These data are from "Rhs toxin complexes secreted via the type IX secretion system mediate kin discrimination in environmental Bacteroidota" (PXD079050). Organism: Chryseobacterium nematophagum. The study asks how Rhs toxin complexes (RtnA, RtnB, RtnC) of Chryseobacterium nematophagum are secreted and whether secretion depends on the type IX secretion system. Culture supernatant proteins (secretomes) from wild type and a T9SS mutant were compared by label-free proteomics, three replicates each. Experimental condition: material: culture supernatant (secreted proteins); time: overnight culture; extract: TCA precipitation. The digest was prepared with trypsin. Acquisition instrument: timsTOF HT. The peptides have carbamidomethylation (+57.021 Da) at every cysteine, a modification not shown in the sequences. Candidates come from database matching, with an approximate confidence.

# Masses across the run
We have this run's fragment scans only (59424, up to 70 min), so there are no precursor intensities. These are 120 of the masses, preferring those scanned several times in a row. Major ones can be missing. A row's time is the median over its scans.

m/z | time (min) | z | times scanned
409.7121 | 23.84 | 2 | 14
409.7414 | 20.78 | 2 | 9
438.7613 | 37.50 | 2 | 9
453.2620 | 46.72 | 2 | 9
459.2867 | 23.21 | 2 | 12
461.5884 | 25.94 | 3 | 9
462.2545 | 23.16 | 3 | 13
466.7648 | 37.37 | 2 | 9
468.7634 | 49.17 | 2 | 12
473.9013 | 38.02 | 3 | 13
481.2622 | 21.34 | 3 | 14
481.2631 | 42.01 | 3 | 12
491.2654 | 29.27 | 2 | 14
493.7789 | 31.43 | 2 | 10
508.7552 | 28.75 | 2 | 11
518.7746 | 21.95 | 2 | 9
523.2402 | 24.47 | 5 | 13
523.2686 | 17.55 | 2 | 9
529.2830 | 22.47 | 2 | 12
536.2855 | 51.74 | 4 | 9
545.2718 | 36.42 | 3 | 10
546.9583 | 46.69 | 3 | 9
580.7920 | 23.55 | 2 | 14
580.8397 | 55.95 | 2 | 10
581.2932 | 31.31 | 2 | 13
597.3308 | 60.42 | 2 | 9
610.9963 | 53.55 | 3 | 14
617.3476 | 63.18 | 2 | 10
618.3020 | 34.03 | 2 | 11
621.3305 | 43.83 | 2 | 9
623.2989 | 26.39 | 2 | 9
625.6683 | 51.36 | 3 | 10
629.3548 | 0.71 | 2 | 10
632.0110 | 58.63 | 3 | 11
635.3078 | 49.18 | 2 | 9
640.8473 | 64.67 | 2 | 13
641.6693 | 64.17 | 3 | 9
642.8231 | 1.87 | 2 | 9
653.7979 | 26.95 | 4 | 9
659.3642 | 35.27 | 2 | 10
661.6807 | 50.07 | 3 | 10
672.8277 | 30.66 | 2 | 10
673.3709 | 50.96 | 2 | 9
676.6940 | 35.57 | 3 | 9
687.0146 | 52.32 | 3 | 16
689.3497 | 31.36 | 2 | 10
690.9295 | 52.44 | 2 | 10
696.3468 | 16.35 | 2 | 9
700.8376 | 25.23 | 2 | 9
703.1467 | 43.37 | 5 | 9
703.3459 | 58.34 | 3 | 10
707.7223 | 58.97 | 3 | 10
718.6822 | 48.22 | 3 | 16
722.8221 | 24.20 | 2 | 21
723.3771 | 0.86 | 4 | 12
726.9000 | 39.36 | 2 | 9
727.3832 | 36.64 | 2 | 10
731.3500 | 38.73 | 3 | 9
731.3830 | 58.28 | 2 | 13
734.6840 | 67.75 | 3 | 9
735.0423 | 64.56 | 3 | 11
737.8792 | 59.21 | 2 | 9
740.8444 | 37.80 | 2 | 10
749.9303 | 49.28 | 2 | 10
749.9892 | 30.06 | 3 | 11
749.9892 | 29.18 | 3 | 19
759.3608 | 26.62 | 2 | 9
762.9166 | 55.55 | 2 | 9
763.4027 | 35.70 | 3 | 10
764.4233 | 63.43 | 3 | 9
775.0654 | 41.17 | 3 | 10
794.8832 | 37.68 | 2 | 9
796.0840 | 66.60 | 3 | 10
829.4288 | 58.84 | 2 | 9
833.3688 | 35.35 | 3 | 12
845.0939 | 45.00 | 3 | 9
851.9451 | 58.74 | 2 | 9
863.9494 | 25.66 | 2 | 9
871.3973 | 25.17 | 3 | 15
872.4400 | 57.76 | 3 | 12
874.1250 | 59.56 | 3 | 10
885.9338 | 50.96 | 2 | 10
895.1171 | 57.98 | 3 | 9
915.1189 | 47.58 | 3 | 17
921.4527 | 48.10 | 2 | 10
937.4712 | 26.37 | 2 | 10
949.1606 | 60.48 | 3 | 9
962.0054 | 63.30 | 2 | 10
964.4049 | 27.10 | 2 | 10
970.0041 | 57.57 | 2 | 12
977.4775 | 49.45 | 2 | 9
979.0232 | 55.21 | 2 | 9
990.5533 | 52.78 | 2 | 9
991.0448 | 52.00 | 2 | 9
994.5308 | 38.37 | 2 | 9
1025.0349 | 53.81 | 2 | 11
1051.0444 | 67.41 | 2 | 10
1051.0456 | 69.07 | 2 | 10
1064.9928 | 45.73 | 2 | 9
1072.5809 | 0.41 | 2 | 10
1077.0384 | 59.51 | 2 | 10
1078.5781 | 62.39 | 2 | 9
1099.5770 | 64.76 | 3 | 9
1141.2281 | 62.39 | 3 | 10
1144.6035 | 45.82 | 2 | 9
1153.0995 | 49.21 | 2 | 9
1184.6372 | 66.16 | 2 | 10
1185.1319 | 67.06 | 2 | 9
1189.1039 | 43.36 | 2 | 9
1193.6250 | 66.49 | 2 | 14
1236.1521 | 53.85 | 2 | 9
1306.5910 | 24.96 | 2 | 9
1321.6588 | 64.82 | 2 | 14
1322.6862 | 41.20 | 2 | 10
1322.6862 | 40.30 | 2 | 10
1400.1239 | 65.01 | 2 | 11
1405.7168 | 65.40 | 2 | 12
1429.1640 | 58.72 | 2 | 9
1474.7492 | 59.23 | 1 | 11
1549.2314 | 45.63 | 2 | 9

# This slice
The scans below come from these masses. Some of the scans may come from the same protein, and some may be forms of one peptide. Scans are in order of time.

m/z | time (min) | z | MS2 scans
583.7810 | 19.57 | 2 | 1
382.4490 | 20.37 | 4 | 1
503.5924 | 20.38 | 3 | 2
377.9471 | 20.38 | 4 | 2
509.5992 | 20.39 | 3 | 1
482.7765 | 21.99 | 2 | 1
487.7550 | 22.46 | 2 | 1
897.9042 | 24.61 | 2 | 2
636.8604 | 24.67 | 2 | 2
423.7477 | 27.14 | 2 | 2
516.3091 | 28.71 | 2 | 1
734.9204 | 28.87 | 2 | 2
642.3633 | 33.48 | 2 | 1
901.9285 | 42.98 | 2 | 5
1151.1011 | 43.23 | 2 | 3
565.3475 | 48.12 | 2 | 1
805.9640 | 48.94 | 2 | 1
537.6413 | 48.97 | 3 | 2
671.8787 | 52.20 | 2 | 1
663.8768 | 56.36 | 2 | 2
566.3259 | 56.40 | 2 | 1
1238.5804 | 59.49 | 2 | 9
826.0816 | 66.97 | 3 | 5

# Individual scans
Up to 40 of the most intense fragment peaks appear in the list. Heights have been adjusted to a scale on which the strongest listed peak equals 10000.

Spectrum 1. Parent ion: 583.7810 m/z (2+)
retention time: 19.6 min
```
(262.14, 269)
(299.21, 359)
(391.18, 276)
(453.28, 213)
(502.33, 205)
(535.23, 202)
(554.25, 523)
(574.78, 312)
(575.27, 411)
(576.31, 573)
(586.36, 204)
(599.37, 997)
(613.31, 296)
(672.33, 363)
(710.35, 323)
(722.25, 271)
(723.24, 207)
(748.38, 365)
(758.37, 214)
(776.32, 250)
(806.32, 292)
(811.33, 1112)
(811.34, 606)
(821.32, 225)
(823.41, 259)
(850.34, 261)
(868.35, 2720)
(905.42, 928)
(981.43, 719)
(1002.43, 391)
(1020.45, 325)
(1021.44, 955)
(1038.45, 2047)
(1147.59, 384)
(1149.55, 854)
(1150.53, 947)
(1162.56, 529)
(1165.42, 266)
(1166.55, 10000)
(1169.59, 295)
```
Assigned peaks:
262.14 y2
391.18 y3
554.25 y4
811.33 y6
868.35 y7
981.43 y8
1038.45 y9
299.21 b3
453.28 b5
613.31 b6
905.42 b8
1020.45 b9
850.34 y7-H2O
1021.44 y9-NH3
758.37 b7-H2O
1002.43 b9-H2O
574.78 p-H2O 2+
575.27 p-NH3 2+
1166.55 p
Best candidate: KGIGPCYEDK
Match probability: 99%

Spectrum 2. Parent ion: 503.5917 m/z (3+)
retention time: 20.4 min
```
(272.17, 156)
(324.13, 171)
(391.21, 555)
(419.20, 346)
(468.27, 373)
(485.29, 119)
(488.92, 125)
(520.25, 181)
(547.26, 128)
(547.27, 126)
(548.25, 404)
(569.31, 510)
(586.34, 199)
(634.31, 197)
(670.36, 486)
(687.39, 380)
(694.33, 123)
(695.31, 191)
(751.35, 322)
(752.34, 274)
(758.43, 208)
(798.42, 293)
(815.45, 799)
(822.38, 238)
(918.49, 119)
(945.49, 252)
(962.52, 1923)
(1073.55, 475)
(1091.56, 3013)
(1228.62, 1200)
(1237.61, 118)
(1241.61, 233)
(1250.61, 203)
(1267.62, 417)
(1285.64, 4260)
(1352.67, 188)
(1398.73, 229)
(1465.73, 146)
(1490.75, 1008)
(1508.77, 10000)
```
Assigned peaks: no assignments
Best candidate: unidentified

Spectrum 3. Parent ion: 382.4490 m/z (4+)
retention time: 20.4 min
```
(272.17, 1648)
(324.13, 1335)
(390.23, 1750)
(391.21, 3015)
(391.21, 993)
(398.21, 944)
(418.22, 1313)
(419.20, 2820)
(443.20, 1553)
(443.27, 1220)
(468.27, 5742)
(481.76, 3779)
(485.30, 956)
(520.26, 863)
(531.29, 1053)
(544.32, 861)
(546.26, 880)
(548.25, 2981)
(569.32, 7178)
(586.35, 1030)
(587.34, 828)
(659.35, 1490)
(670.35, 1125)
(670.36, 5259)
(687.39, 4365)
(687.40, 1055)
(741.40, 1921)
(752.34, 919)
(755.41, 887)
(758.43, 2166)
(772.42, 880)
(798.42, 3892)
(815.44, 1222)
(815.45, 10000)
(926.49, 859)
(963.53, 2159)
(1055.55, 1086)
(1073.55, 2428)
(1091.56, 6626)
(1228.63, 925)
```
Assigned peaks:
272.17 y2
485.30 y4
586.35 y5
687.39 y6
758.43 y7
815.45 y8
481.76 y9 2+
1091.56 y10
1228.63 y11
468.27 y4-NH3
569.32 y5-NH3
670.36 y6-NH3
741.40 y7-NH3
798.42 y8-NH3
1073.55 y10-H2O
418.22 b4-H2O
548.25 b5-NH3
752.34 b7-NH3
324.13 internal GHE
Best candidate: QIGHEFGATTGRPR
Match probability: 99%

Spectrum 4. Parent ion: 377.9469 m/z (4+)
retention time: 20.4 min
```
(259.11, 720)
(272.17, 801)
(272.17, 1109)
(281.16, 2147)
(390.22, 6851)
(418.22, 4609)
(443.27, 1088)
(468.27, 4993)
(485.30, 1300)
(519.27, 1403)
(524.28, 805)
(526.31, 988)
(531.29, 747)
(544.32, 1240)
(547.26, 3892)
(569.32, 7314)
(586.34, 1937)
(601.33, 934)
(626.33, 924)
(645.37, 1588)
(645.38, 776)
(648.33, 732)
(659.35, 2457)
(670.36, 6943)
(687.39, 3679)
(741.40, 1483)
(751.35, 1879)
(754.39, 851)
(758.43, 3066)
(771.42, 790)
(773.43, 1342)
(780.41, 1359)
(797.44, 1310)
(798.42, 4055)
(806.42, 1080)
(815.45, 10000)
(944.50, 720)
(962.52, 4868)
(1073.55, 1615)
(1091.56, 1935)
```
Against scan 3, this peptide measures about 18.01 Da lighter. Shared peaks include that scan's y2, y4, y5, y6, y7 and y8. Shifted by that mass: scan 3's y10 to 1073.55.
Assigned peaks:
272.17 y2
485.30 y4
586.34 y5
687.39 y6
758.43 y7
815.45 y8
962.52 y9
1073.55 y10
547.26 b5
751.35 b7
468.27 y4-NH3
569.32 y5-NH3
670.36 y6-NH3
741.40 y7-NH3
797.44 y8-H2O
798.42 y8-NH3
944.50 y9-H2O
281.16 b3-H2O
418.22 b4-H2O
519.27 a5
259.11 internal E(-18.01)F
Best candidate: QIGHE(-18.01)FGATTGRPR
Match probability: 80%
Runners-up: something else [20%]

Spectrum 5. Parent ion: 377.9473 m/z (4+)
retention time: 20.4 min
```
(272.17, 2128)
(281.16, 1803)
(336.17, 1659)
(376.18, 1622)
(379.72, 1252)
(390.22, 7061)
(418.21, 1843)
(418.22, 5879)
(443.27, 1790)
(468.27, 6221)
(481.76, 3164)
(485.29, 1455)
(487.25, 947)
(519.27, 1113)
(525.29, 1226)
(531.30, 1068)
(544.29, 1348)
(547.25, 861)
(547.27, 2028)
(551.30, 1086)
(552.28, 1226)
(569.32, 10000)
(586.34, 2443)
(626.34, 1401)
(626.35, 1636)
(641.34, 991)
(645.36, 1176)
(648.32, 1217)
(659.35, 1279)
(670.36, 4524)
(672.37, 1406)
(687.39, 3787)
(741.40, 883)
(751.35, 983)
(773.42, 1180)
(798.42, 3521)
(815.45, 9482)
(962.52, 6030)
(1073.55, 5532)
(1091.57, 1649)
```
Compared with scan 3, this peptide measures about 18.01 Da lighter. Shared peaks include that scan's y2, y4, y5, y6, y8 and y9 2+. Shifted by that mass: that scan's y10 to 1073.55.
Assigned peaks:
272.17 y2
485.29 y4
586.34 y5
687.39 y6
379.72 y7 2+
815.45 y8
962.52 y9
481.76 y9 2+
1073.55 y10
547.27 b5
751.35 b7
376.18 b7 2+
468.27 y4-NH3
569.32 y5-NH3
670.36 y6-NH3
741.40 y7-NH3
798.42 y8-NH3
281.16 b3-H2O
418.22 b4-H2O
519.27 a5
Best candidate: QIGHE(-18.01)FGATTGRPR
Match probability: 85%
Runners-up: something else [15%]

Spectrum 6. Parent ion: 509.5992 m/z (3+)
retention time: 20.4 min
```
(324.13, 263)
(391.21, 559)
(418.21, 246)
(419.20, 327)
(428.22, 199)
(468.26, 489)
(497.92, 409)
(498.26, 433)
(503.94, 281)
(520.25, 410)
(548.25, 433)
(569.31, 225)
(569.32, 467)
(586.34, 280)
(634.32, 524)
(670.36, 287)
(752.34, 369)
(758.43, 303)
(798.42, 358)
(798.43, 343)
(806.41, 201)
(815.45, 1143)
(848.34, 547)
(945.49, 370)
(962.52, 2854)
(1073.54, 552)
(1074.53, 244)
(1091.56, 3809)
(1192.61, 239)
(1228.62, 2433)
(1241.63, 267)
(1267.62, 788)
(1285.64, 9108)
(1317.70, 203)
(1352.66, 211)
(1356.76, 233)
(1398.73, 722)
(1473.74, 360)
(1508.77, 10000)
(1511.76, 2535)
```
Same neutral mass as scan 3, at another charge and at about the same time. Recurring here: that scan's y5, y7, y8, y10 and y11.
Assigned peaks:
586.34 y5
758.43 y7
815.45 y8
962.52 y9
1091.56 y10
1228.62 y11
1285.64 y12
1398.73 y13
468.26 y4-NH3
569.32 y5-NH3
670.36 y6-NH3
798.42 y8-NH3
945.49 y9-NH3
1073.54 y10-H2O
1074.53 y10-NH3
634.32 y12-H2O 2+
419.20 b4-NH3
548.25 b5-NH3
752.34 b7-NH3
324.13 internal GHE
Best candidate: QIGHEFGATTGRPR
Match probability: 99%

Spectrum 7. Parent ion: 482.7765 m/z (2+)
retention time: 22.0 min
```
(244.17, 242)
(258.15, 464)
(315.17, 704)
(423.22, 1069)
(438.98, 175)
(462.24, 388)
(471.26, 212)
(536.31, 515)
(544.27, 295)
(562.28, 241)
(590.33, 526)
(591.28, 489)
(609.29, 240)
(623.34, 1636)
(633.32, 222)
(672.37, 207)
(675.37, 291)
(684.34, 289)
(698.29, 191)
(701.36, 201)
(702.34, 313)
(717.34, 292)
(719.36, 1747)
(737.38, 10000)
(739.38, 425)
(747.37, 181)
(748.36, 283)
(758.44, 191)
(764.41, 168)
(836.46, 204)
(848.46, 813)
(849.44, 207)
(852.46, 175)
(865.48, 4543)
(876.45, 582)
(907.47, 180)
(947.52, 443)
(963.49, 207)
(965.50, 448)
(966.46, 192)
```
Assigned peaks:
423.22 y3
536.31 y4
623.34 y5
737.38 y6
865.48 y7
258.15 y2-H2O
672.37 b6-NH3
315.17 internal NSL
462.24 internal NSLF
Best candidate: VKNSLFEK
Match probability: 99%

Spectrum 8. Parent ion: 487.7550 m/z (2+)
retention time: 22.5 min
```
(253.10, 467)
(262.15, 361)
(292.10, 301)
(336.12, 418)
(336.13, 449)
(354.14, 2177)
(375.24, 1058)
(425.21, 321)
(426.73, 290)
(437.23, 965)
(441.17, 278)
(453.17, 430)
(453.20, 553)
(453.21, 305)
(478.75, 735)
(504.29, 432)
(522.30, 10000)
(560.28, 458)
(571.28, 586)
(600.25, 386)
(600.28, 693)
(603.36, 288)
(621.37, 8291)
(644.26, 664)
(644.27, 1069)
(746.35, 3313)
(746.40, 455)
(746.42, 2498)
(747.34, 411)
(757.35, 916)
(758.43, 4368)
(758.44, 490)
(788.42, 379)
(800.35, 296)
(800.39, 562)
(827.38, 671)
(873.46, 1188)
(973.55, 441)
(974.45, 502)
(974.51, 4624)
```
Assigned peaks:
262.15 y2
375.24 y3
522.30 y4
621.37 y5
758.43 y6
873.46 y7
437.23 y7 2+
354.14 b3
453.21 b4
600.28 b5
800.39 b7
504.29 y4-H2O
603.36 y5-H2O
336.13 b3-H2O
425.21 a4
478.75 p-H2O 2+
974.51 p
Best candidate: TDHVFISR
Match probability: 99%

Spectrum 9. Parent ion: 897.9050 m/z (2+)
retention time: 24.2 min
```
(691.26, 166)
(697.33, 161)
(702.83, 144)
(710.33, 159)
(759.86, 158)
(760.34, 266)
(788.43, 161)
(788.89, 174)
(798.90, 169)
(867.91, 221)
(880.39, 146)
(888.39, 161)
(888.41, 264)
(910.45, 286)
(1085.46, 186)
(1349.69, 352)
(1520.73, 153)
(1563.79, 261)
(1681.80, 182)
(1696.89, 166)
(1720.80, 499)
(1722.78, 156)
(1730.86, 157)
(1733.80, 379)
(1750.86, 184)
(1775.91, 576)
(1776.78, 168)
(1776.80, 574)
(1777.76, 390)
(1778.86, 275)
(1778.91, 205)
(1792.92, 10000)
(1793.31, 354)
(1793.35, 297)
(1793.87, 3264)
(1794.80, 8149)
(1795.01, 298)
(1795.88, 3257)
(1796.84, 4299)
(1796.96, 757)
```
Assigned peaks:
710.33 y6
910.45 y8
702.83 y13 2+
759.86 y15 2+
691.26 b7
1085.46 b11
1794.80 p
Best candidate: FQ(+0.98)GGDNAGHTVYVGDEK
Match probability: 40%
Runners-up: something else [60%]

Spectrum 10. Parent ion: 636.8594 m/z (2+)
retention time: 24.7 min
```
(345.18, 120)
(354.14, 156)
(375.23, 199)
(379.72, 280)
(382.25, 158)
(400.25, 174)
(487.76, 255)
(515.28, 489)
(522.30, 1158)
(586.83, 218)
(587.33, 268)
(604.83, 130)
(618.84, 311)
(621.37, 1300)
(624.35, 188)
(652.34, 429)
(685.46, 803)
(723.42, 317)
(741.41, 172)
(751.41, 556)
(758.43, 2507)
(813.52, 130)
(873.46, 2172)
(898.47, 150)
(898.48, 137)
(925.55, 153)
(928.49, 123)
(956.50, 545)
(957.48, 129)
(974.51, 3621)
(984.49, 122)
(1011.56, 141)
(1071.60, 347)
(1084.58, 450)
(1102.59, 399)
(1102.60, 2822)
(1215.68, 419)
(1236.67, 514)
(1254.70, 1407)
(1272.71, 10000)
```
Compared with scan 8, the neutral mass is about 298.21 Da heavier. Shared peaks include scan 8's y3, y4, y5, y6 and y7. Moved by the same mass: scan 8's b3 to 652.34 (b6 here), b4 to 751.41 (b7 here), b5 to 898.48 (b8 here).
Assigned peaks:
375.23 y3
522.30 y4
621.37 y5
758.43 y6
379.72 y6 2+
873.46 y7
974.51 y8
487.76 y8 2+
1102.60 y9
1215.68 y10
400.25 b4
515.28 b5
652.34 b6
751.41 b7
898.48 b8
1011.56 b9
741.41 y6-NH3
956.50 y8-H2O
957.48 y8-NH3
1084.58 y9-H2O
382.25 b4-H2O
624.35 a6
723.42 a7
1272.71 p
354.14 internal TDH
Best candidate: GLKTDHVFISR
Match probability: 99%

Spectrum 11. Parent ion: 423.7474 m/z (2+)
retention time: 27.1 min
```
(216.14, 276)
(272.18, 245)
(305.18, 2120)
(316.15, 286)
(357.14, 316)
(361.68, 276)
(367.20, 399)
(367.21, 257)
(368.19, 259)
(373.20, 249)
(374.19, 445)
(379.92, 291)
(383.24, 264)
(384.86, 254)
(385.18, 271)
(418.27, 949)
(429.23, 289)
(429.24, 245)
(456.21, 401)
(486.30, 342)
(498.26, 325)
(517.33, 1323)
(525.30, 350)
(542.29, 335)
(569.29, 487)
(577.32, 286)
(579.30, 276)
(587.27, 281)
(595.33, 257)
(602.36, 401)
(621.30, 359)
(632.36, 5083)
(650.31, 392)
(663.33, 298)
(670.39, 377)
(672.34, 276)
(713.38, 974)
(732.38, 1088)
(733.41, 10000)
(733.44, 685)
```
Assigned peaks:
305.18 y3
418.27 y4
517.33 y5
632.36 y6
733.41 y7
367.21 y7 2+
429.23 b4
316.15 internal TDV
Best candidate: ITDVLSAK
Match probability: 85%
Runners-up: something else [15%]

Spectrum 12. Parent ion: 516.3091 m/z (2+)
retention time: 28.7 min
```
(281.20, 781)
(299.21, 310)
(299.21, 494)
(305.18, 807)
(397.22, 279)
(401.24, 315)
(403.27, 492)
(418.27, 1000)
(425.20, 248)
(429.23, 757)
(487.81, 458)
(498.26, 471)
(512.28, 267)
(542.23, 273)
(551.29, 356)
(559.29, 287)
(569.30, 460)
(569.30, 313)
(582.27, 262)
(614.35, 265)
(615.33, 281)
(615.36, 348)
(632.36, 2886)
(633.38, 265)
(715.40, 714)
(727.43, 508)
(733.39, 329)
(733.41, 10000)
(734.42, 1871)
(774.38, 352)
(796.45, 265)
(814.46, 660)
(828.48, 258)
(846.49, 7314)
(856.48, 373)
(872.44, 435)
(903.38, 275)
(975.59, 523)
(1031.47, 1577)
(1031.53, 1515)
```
Compared with scan 11, this peptide measures about 185.12 Da heavier. The peaks in common include scan 11's y3, y4, y6 and y7. Shifted by that mass: that scan's b4 to 614.35 (b6 here).
Assigned peaks:
305.18 y3
418.27 y4
632.36 y6
733.41 y7
846.49 y8
487.81 y9 2+
299.21 b3
614.35 b6
727.43 b7
814.46 b8
401.24 y4-NH3
615.33 y6-NH3
715.40 y7-H2O
828.48 y8-H2O
281.20 b3-H2O
498.26 b5-NH3
796.45 b8-H2O
429.23 internal ITDV
Best candidate: GKITDVLSAK
Match probability: 99%

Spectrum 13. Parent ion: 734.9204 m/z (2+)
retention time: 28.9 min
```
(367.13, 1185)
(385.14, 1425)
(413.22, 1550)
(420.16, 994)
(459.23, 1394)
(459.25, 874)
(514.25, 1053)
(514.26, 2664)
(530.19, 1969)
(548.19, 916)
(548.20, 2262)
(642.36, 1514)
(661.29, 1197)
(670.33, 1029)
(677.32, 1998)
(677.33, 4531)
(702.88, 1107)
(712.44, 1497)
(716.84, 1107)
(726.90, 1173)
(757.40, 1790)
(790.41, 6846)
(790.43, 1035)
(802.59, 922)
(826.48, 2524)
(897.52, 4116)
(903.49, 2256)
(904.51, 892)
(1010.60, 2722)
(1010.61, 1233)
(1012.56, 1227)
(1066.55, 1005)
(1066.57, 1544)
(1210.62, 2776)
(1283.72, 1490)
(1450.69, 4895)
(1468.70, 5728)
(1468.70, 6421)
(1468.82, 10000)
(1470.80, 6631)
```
Assigned peaks:
712.44 y7
826.48 y8
897.52 y9
1010.60 y10
1283.72 y12
642.36 y12 2+
757.40 b7
1012.56 b10
Best candidate: GKCIIANGVVVNPK
Match probability: 90%
Apparently also in the isolation window: EEGSYLLYTHEK [z=2] - y3 413.22, y4 514.26, y5 677.33, y6 790.41, y7 903.49, y10 1210.62

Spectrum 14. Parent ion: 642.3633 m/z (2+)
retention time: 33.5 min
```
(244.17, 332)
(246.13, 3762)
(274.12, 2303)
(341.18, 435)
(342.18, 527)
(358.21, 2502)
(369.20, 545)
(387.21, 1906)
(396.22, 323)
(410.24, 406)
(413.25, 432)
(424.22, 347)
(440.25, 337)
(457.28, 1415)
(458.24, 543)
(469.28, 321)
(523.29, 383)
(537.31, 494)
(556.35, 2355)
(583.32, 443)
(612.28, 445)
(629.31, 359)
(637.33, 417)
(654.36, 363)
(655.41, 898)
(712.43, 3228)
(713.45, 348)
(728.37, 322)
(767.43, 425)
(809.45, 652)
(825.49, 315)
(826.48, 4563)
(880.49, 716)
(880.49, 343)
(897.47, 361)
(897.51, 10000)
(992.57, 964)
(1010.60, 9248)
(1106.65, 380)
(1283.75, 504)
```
Relative to scan 13, this peptide measures about 185.11 Da lighter. Recurring here: scan 13's y7, y8, y9 and y10.
Assigned peaks:
244.17 y2
358.21 y3
457.28 y4
556.35 y5
655.41 y6
712.43 y7
826.48 y8
897.51 y9
1010.60 y10
274.12 b2
387.21 b3
458.24 b4
629.31 b6
728.37 b7
341.18 y3-NH3
440.25 y4-NH3
880.49 y9-NH3
1106.65 y11-NH3
612.28 b6-NH3
246.13 a2
342.18 internal ANGV
Best candidate: CIIANGVVVNPK
Match probability: 99%

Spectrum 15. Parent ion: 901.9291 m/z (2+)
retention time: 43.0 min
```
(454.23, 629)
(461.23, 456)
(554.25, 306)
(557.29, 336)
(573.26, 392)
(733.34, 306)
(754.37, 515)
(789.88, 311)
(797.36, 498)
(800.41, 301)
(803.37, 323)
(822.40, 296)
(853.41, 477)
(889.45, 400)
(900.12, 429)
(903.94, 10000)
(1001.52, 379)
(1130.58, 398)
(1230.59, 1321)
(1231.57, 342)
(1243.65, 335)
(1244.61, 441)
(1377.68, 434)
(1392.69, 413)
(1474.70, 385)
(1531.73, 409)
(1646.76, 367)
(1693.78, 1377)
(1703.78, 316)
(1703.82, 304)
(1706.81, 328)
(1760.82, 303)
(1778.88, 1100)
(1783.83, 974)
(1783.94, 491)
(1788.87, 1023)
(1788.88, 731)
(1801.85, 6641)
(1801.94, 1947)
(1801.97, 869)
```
Assigned peaks:
1230.59 y11
1474.70 y13
1531.73 y14
1646.76 y15
1703.78 y16
573.26 b6
557.29 y5-H2O
Best candidate: VGN(+0.98)GPFPSELDNELGEK
Match probability: 90%

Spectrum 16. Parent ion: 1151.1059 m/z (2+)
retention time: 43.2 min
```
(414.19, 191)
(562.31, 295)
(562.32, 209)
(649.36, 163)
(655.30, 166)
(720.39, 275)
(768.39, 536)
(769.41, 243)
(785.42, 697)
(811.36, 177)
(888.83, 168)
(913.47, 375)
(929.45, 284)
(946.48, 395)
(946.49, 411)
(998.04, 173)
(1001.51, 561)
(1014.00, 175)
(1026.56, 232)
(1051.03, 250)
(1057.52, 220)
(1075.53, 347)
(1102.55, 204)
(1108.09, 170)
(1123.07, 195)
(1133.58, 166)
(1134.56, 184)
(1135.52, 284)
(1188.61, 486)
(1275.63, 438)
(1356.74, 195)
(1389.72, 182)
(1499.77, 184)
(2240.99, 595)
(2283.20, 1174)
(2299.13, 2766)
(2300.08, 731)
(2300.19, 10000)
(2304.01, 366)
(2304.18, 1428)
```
Assigned peaks:
562.32 y5
649.36 y6
720.39 y7
946.48 y9
1075.53 y10
1188.61 y11
1275.63 y12
785.42 b8
913.47 b10
1026.56 b11
929.45 y9-NH3
1057.52 y10-H2O
1499.77 y15-NH3
655.30 b7-NH3
768.39 b8-NH3
Best candidate: QISTAGNIGALSIEPEASSTNLK
Match probability: 90%

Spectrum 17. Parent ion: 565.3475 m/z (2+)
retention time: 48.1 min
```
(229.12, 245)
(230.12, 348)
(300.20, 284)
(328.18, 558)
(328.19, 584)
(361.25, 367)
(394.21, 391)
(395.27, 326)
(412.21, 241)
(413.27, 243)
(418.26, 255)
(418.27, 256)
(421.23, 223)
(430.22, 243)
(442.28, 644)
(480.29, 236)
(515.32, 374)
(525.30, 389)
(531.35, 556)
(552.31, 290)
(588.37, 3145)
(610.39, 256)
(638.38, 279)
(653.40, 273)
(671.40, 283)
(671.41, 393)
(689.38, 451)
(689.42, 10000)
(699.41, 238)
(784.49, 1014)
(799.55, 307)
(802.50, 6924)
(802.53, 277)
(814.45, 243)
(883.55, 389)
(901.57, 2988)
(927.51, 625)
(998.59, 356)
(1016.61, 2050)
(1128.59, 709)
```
Assigned peaks:
361.25 y3
418.27 y4
531.35 y5
588.37 y6
689.42 y7
802.50 y8
901.57 y9
1016.61 y10
229.12 b2
328.19 b3
671.41 y7-H2O
784.49 y8-H2O
442.28 y9-H2O 2+
998.59 y10-H2O
300.20 a3
Best candidate: LDVLTGLGTLK
Match probability: 99%

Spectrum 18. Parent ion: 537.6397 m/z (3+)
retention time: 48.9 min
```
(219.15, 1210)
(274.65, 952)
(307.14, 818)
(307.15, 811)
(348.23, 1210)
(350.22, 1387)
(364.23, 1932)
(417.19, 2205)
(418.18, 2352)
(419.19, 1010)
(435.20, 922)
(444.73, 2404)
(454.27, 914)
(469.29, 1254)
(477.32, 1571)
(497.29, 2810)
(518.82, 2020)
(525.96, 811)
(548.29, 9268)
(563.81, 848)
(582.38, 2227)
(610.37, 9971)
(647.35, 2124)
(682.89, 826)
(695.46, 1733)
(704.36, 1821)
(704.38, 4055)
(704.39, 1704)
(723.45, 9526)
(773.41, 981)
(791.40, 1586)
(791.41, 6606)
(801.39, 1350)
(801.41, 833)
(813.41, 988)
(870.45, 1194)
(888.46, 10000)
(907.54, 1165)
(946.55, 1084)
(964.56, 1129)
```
Assigned peaks:
307.14 y2
435.20 y3
548.29 y4
274.65 y4 2+
647.35 y5
704.38 y6
791.41 y7
888.46 y8
444.73 y8 2+
682.89 y12 2+
497.29 b4
610.37 b5
723.45 b6
907.54 b8
454.27 b8 2+
964.56 b9
417.19 y3-H2O
418.18 y3-NH3
773.41 y7-H2O
870.45 y8-H2O
946.55 b9-H2O
219.15 a2
469.29 a4
582.38 a5
695.46 a6
350.22 internal VLH
364.23 internal LHL
477.32 internal LHLL
Best candidate: FVLHLLPSGVLQCK
Match probability: 99%

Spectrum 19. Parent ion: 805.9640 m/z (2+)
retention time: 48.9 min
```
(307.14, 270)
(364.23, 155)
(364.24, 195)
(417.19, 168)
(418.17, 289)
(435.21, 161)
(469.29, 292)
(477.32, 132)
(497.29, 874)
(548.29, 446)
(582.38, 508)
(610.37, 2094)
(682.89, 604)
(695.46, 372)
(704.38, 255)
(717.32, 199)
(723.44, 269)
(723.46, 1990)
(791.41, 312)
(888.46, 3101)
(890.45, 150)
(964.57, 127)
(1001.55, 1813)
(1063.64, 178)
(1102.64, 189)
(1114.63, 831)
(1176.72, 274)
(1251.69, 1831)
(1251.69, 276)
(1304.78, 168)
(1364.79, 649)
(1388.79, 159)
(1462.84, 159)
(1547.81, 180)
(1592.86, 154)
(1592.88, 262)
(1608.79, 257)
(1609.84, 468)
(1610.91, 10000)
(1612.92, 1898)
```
Same neutral mass as scan 18, in a different charge state and at about the same time. Shared peaks include scan 18's b9, y2, y3, y4, y6, y7, y8 and y12 2+.
Assigned peaks:
307.14 y2
435.21 y3
548.29 y4
704.38 y6
791.41 y7
888.46 y8
1001.55 y9
1114.63 y10
1251.69 y11
1364.79 y12
682.89 y12 2+
497.29 b4
610.37 b5
723.46 b6
964.57 b9
1063.64 b10
1176.72 b11
1304.78 b12
417.19 y3-H2O
418.17 y3-NH3
469.29 a4
582.38 a5
695.46 a6
1610.91 p
364.24 internal LHL
477.32 internal LHLL
Best candidate: FVLHLLPSGVLQCK
Match probability: 99%

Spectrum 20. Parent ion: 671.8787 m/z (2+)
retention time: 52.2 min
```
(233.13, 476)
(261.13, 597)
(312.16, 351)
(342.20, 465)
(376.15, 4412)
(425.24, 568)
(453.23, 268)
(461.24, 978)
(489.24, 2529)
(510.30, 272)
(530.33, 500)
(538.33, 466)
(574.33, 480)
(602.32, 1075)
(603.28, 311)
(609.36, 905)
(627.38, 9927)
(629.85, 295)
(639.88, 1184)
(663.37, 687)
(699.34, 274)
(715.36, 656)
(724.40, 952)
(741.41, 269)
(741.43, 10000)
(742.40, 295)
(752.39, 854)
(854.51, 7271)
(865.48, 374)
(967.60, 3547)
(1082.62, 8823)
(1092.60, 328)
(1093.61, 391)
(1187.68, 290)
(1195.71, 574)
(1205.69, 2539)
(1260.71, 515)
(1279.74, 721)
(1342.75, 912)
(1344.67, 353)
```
Assigned peaks:
530.33 y4
627.38 y5
741.43 y6
854.51 y7
967.60 y8
1082.62 y9
1195.71 y10
261.13 b2
376.15 b3
489.24 b4
602.32 b5
724.40 y6-NH3
312.16 b3-CH4SO
425.24 b4-CH4SO
538.33 b5-CH4SO
699.34 b6-NH3
233.13 a2
461.24 a4
574.33 a5
639.88 p-CH4SO 2+
1342.75 p
342.20 internal IDL
Best candidate: M(+15.99)IDLLNPEILR
Match probability: 99%

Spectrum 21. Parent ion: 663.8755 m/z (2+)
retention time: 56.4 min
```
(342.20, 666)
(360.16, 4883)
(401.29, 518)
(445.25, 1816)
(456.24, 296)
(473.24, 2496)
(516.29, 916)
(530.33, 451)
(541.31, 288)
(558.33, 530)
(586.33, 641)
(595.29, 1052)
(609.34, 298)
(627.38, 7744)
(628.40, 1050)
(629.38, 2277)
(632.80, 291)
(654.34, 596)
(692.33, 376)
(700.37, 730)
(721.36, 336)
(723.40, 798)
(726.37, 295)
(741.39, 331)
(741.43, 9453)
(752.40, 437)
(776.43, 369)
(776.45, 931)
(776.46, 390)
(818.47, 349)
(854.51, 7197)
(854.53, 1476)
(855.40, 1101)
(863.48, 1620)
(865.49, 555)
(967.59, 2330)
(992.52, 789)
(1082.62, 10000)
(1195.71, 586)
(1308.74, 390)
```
Compared with scan 20, the neutral mass is about 16.01 Da lighter. The peaks in common include scan 20's y4, y5, y6, y7, y8, y9 and y10. Moved by the same mass: that scan's b5 to 586.33.
Assigned peaks:
401.29 y3
530.33 y4
627.38 y5
741.43 y6
854.51 y7
967.59 y8
1082.62 y9
1195.71 y10
360.16 b3
473.24 b4
586.33 b5
700.37 b6
445.25 a4
342.20 internal IDL
456.24 internal DLLN
Best candidate: MIDLLNPEILR
Match probability: 99%

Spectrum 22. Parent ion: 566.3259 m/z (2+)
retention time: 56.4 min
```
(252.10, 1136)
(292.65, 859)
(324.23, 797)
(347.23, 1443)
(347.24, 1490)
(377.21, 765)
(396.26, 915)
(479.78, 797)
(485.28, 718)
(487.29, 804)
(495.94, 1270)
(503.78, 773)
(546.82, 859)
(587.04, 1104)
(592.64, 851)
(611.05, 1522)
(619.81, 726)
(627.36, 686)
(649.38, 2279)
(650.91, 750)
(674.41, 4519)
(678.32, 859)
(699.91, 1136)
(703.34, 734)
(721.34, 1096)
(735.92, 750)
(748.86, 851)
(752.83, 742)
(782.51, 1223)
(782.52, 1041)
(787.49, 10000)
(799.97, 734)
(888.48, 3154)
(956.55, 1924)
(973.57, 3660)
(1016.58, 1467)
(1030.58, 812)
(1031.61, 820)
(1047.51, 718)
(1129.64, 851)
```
Assigned peaks:
347.23 y3
674.41 y6
787.49 y7
973.57 y8
487.29 y8 2+
956.55 y8-NH3
Best candidate: TGWLDLVSLK
Match probability: 99%

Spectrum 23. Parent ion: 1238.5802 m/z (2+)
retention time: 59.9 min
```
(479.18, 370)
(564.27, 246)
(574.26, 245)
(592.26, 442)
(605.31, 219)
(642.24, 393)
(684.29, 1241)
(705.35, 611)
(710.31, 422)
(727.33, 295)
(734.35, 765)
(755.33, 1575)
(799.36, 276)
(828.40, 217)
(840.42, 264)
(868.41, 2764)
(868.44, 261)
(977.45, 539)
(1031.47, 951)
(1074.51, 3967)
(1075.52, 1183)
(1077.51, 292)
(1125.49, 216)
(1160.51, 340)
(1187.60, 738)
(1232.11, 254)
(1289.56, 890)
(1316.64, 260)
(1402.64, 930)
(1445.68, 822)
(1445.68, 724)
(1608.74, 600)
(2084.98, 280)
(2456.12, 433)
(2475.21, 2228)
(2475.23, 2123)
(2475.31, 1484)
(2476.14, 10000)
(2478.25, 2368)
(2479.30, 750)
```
Assigned peaks:
605.31 y5
734.35 y6
977.45 y8
1074.51 y9
1187.60 y10
1316.64 y11
1445.68 y12
1608.74 y13
2084.98 y17
684.29 b5
755.33 b6
868.41 b7
1031.47 b8
1160.51 b9
1289.56 b10
1402.64 b11
727.33 a6
2476.14 p
479.18 internal DYEA
Best candidate: LYDYEAIYEELPGWEEDITK
Match probability: 99%

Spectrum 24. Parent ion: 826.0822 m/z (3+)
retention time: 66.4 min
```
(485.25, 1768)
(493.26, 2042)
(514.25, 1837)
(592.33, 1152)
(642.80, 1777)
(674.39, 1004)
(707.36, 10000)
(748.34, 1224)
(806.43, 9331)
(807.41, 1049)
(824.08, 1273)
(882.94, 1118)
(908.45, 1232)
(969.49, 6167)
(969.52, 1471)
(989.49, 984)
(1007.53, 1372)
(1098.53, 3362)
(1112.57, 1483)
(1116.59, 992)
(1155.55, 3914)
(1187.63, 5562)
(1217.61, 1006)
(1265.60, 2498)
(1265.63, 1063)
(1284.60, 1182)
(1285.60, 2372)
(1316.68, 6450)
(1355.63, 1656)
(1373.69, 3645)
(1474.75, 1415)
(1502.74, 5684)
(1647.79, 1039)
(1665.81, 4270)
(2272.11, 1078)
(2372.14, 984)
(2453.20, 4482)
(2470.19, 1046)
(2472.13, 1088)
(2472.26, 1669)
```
Assigned peaks:
1112.57 y9
908.45 b8
1007.53 b9
1265.60 b11
1665.81 y14-H2O
989.49 b9-H2O
Best candidate: YYGKPALDVEEVYNEFLEIGK
Match probability: 60%
Runners-up: something else [40%]

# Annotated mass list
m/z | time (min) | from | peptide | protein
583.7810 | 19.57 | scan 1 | KGIGPCYEDK | purA
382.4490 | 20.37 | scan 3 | QIGHEFGATTGRPR | purA
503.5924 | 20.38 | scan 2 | unknown | -
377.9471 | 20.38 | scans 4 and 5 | QIGHE(-18.01)FGATTGRPR | purA
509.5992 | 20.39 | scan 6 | QIGHEFGATTGRPR | purA
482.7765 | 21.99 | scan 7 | VKNSLFEK | purA
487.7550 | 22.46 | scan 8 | TDHVFISR | purA
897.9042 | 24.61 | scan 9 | FQ(+0.98)GGDNAGHTVYVGDEK (only a guess) | purA, if the peptide is right
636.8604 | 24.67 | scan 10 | GLKTDHVFISR | purA
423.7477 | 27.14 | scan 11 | ITDVLSAK | purA
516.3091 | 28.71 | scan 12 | GKITDVLSAK | purA
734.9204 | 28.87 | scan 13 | GKCIIANGVVVNPK | purA
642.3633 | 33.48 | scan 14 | CIIANGVVVNPK | purA
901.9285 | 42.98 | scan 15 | VGN(+0.98)GPFPSELDNELGEK | purA
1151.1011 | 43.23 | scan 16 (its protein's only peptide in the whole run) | QISTAGNIGALSIEPEASSTNLK | TonB-dependent receptor (A0A3M7LCS5) (rests on one peptide)
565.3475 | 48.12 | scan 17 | LDVLTGLGTLK | purA
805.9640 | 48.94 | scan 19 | FVLHLLPSGVLQCK | purA
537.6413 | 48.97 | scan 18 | FVLHLLPSGVLQCK | purA
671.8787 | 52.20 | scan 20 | M(+15.99)IDLLNPEILR | purA
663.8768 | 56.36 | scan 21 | MIDLLNPEILR | purA
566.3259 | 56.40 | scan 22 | TGWLDLVSLK | purA
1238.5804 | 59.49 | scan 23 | LYDYEAIYEELPGWEEDITK | purA
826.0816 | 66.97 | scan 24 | YYGKPALDVEEVYNEFLEIGK (uncertain) | purA, if the peptide is right

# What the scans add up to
- Scans 1, 3, 5, 6, 7, 8, 10, 11, 12, 13, 14, 15, 17, 18, 19, 20, 21, 22 and 23: 15 peptides of Adenylosuccinate synthetase (purA, A0A3M7L9B8). These scans cover residues 17-26, 50-77, 90-100, 130-139, 147-157, 166-173, 272-288, 291-304, 306-315, 331-341 and 364-383 of its 428 residues. Scans 4, 9 and 24 may belong here too.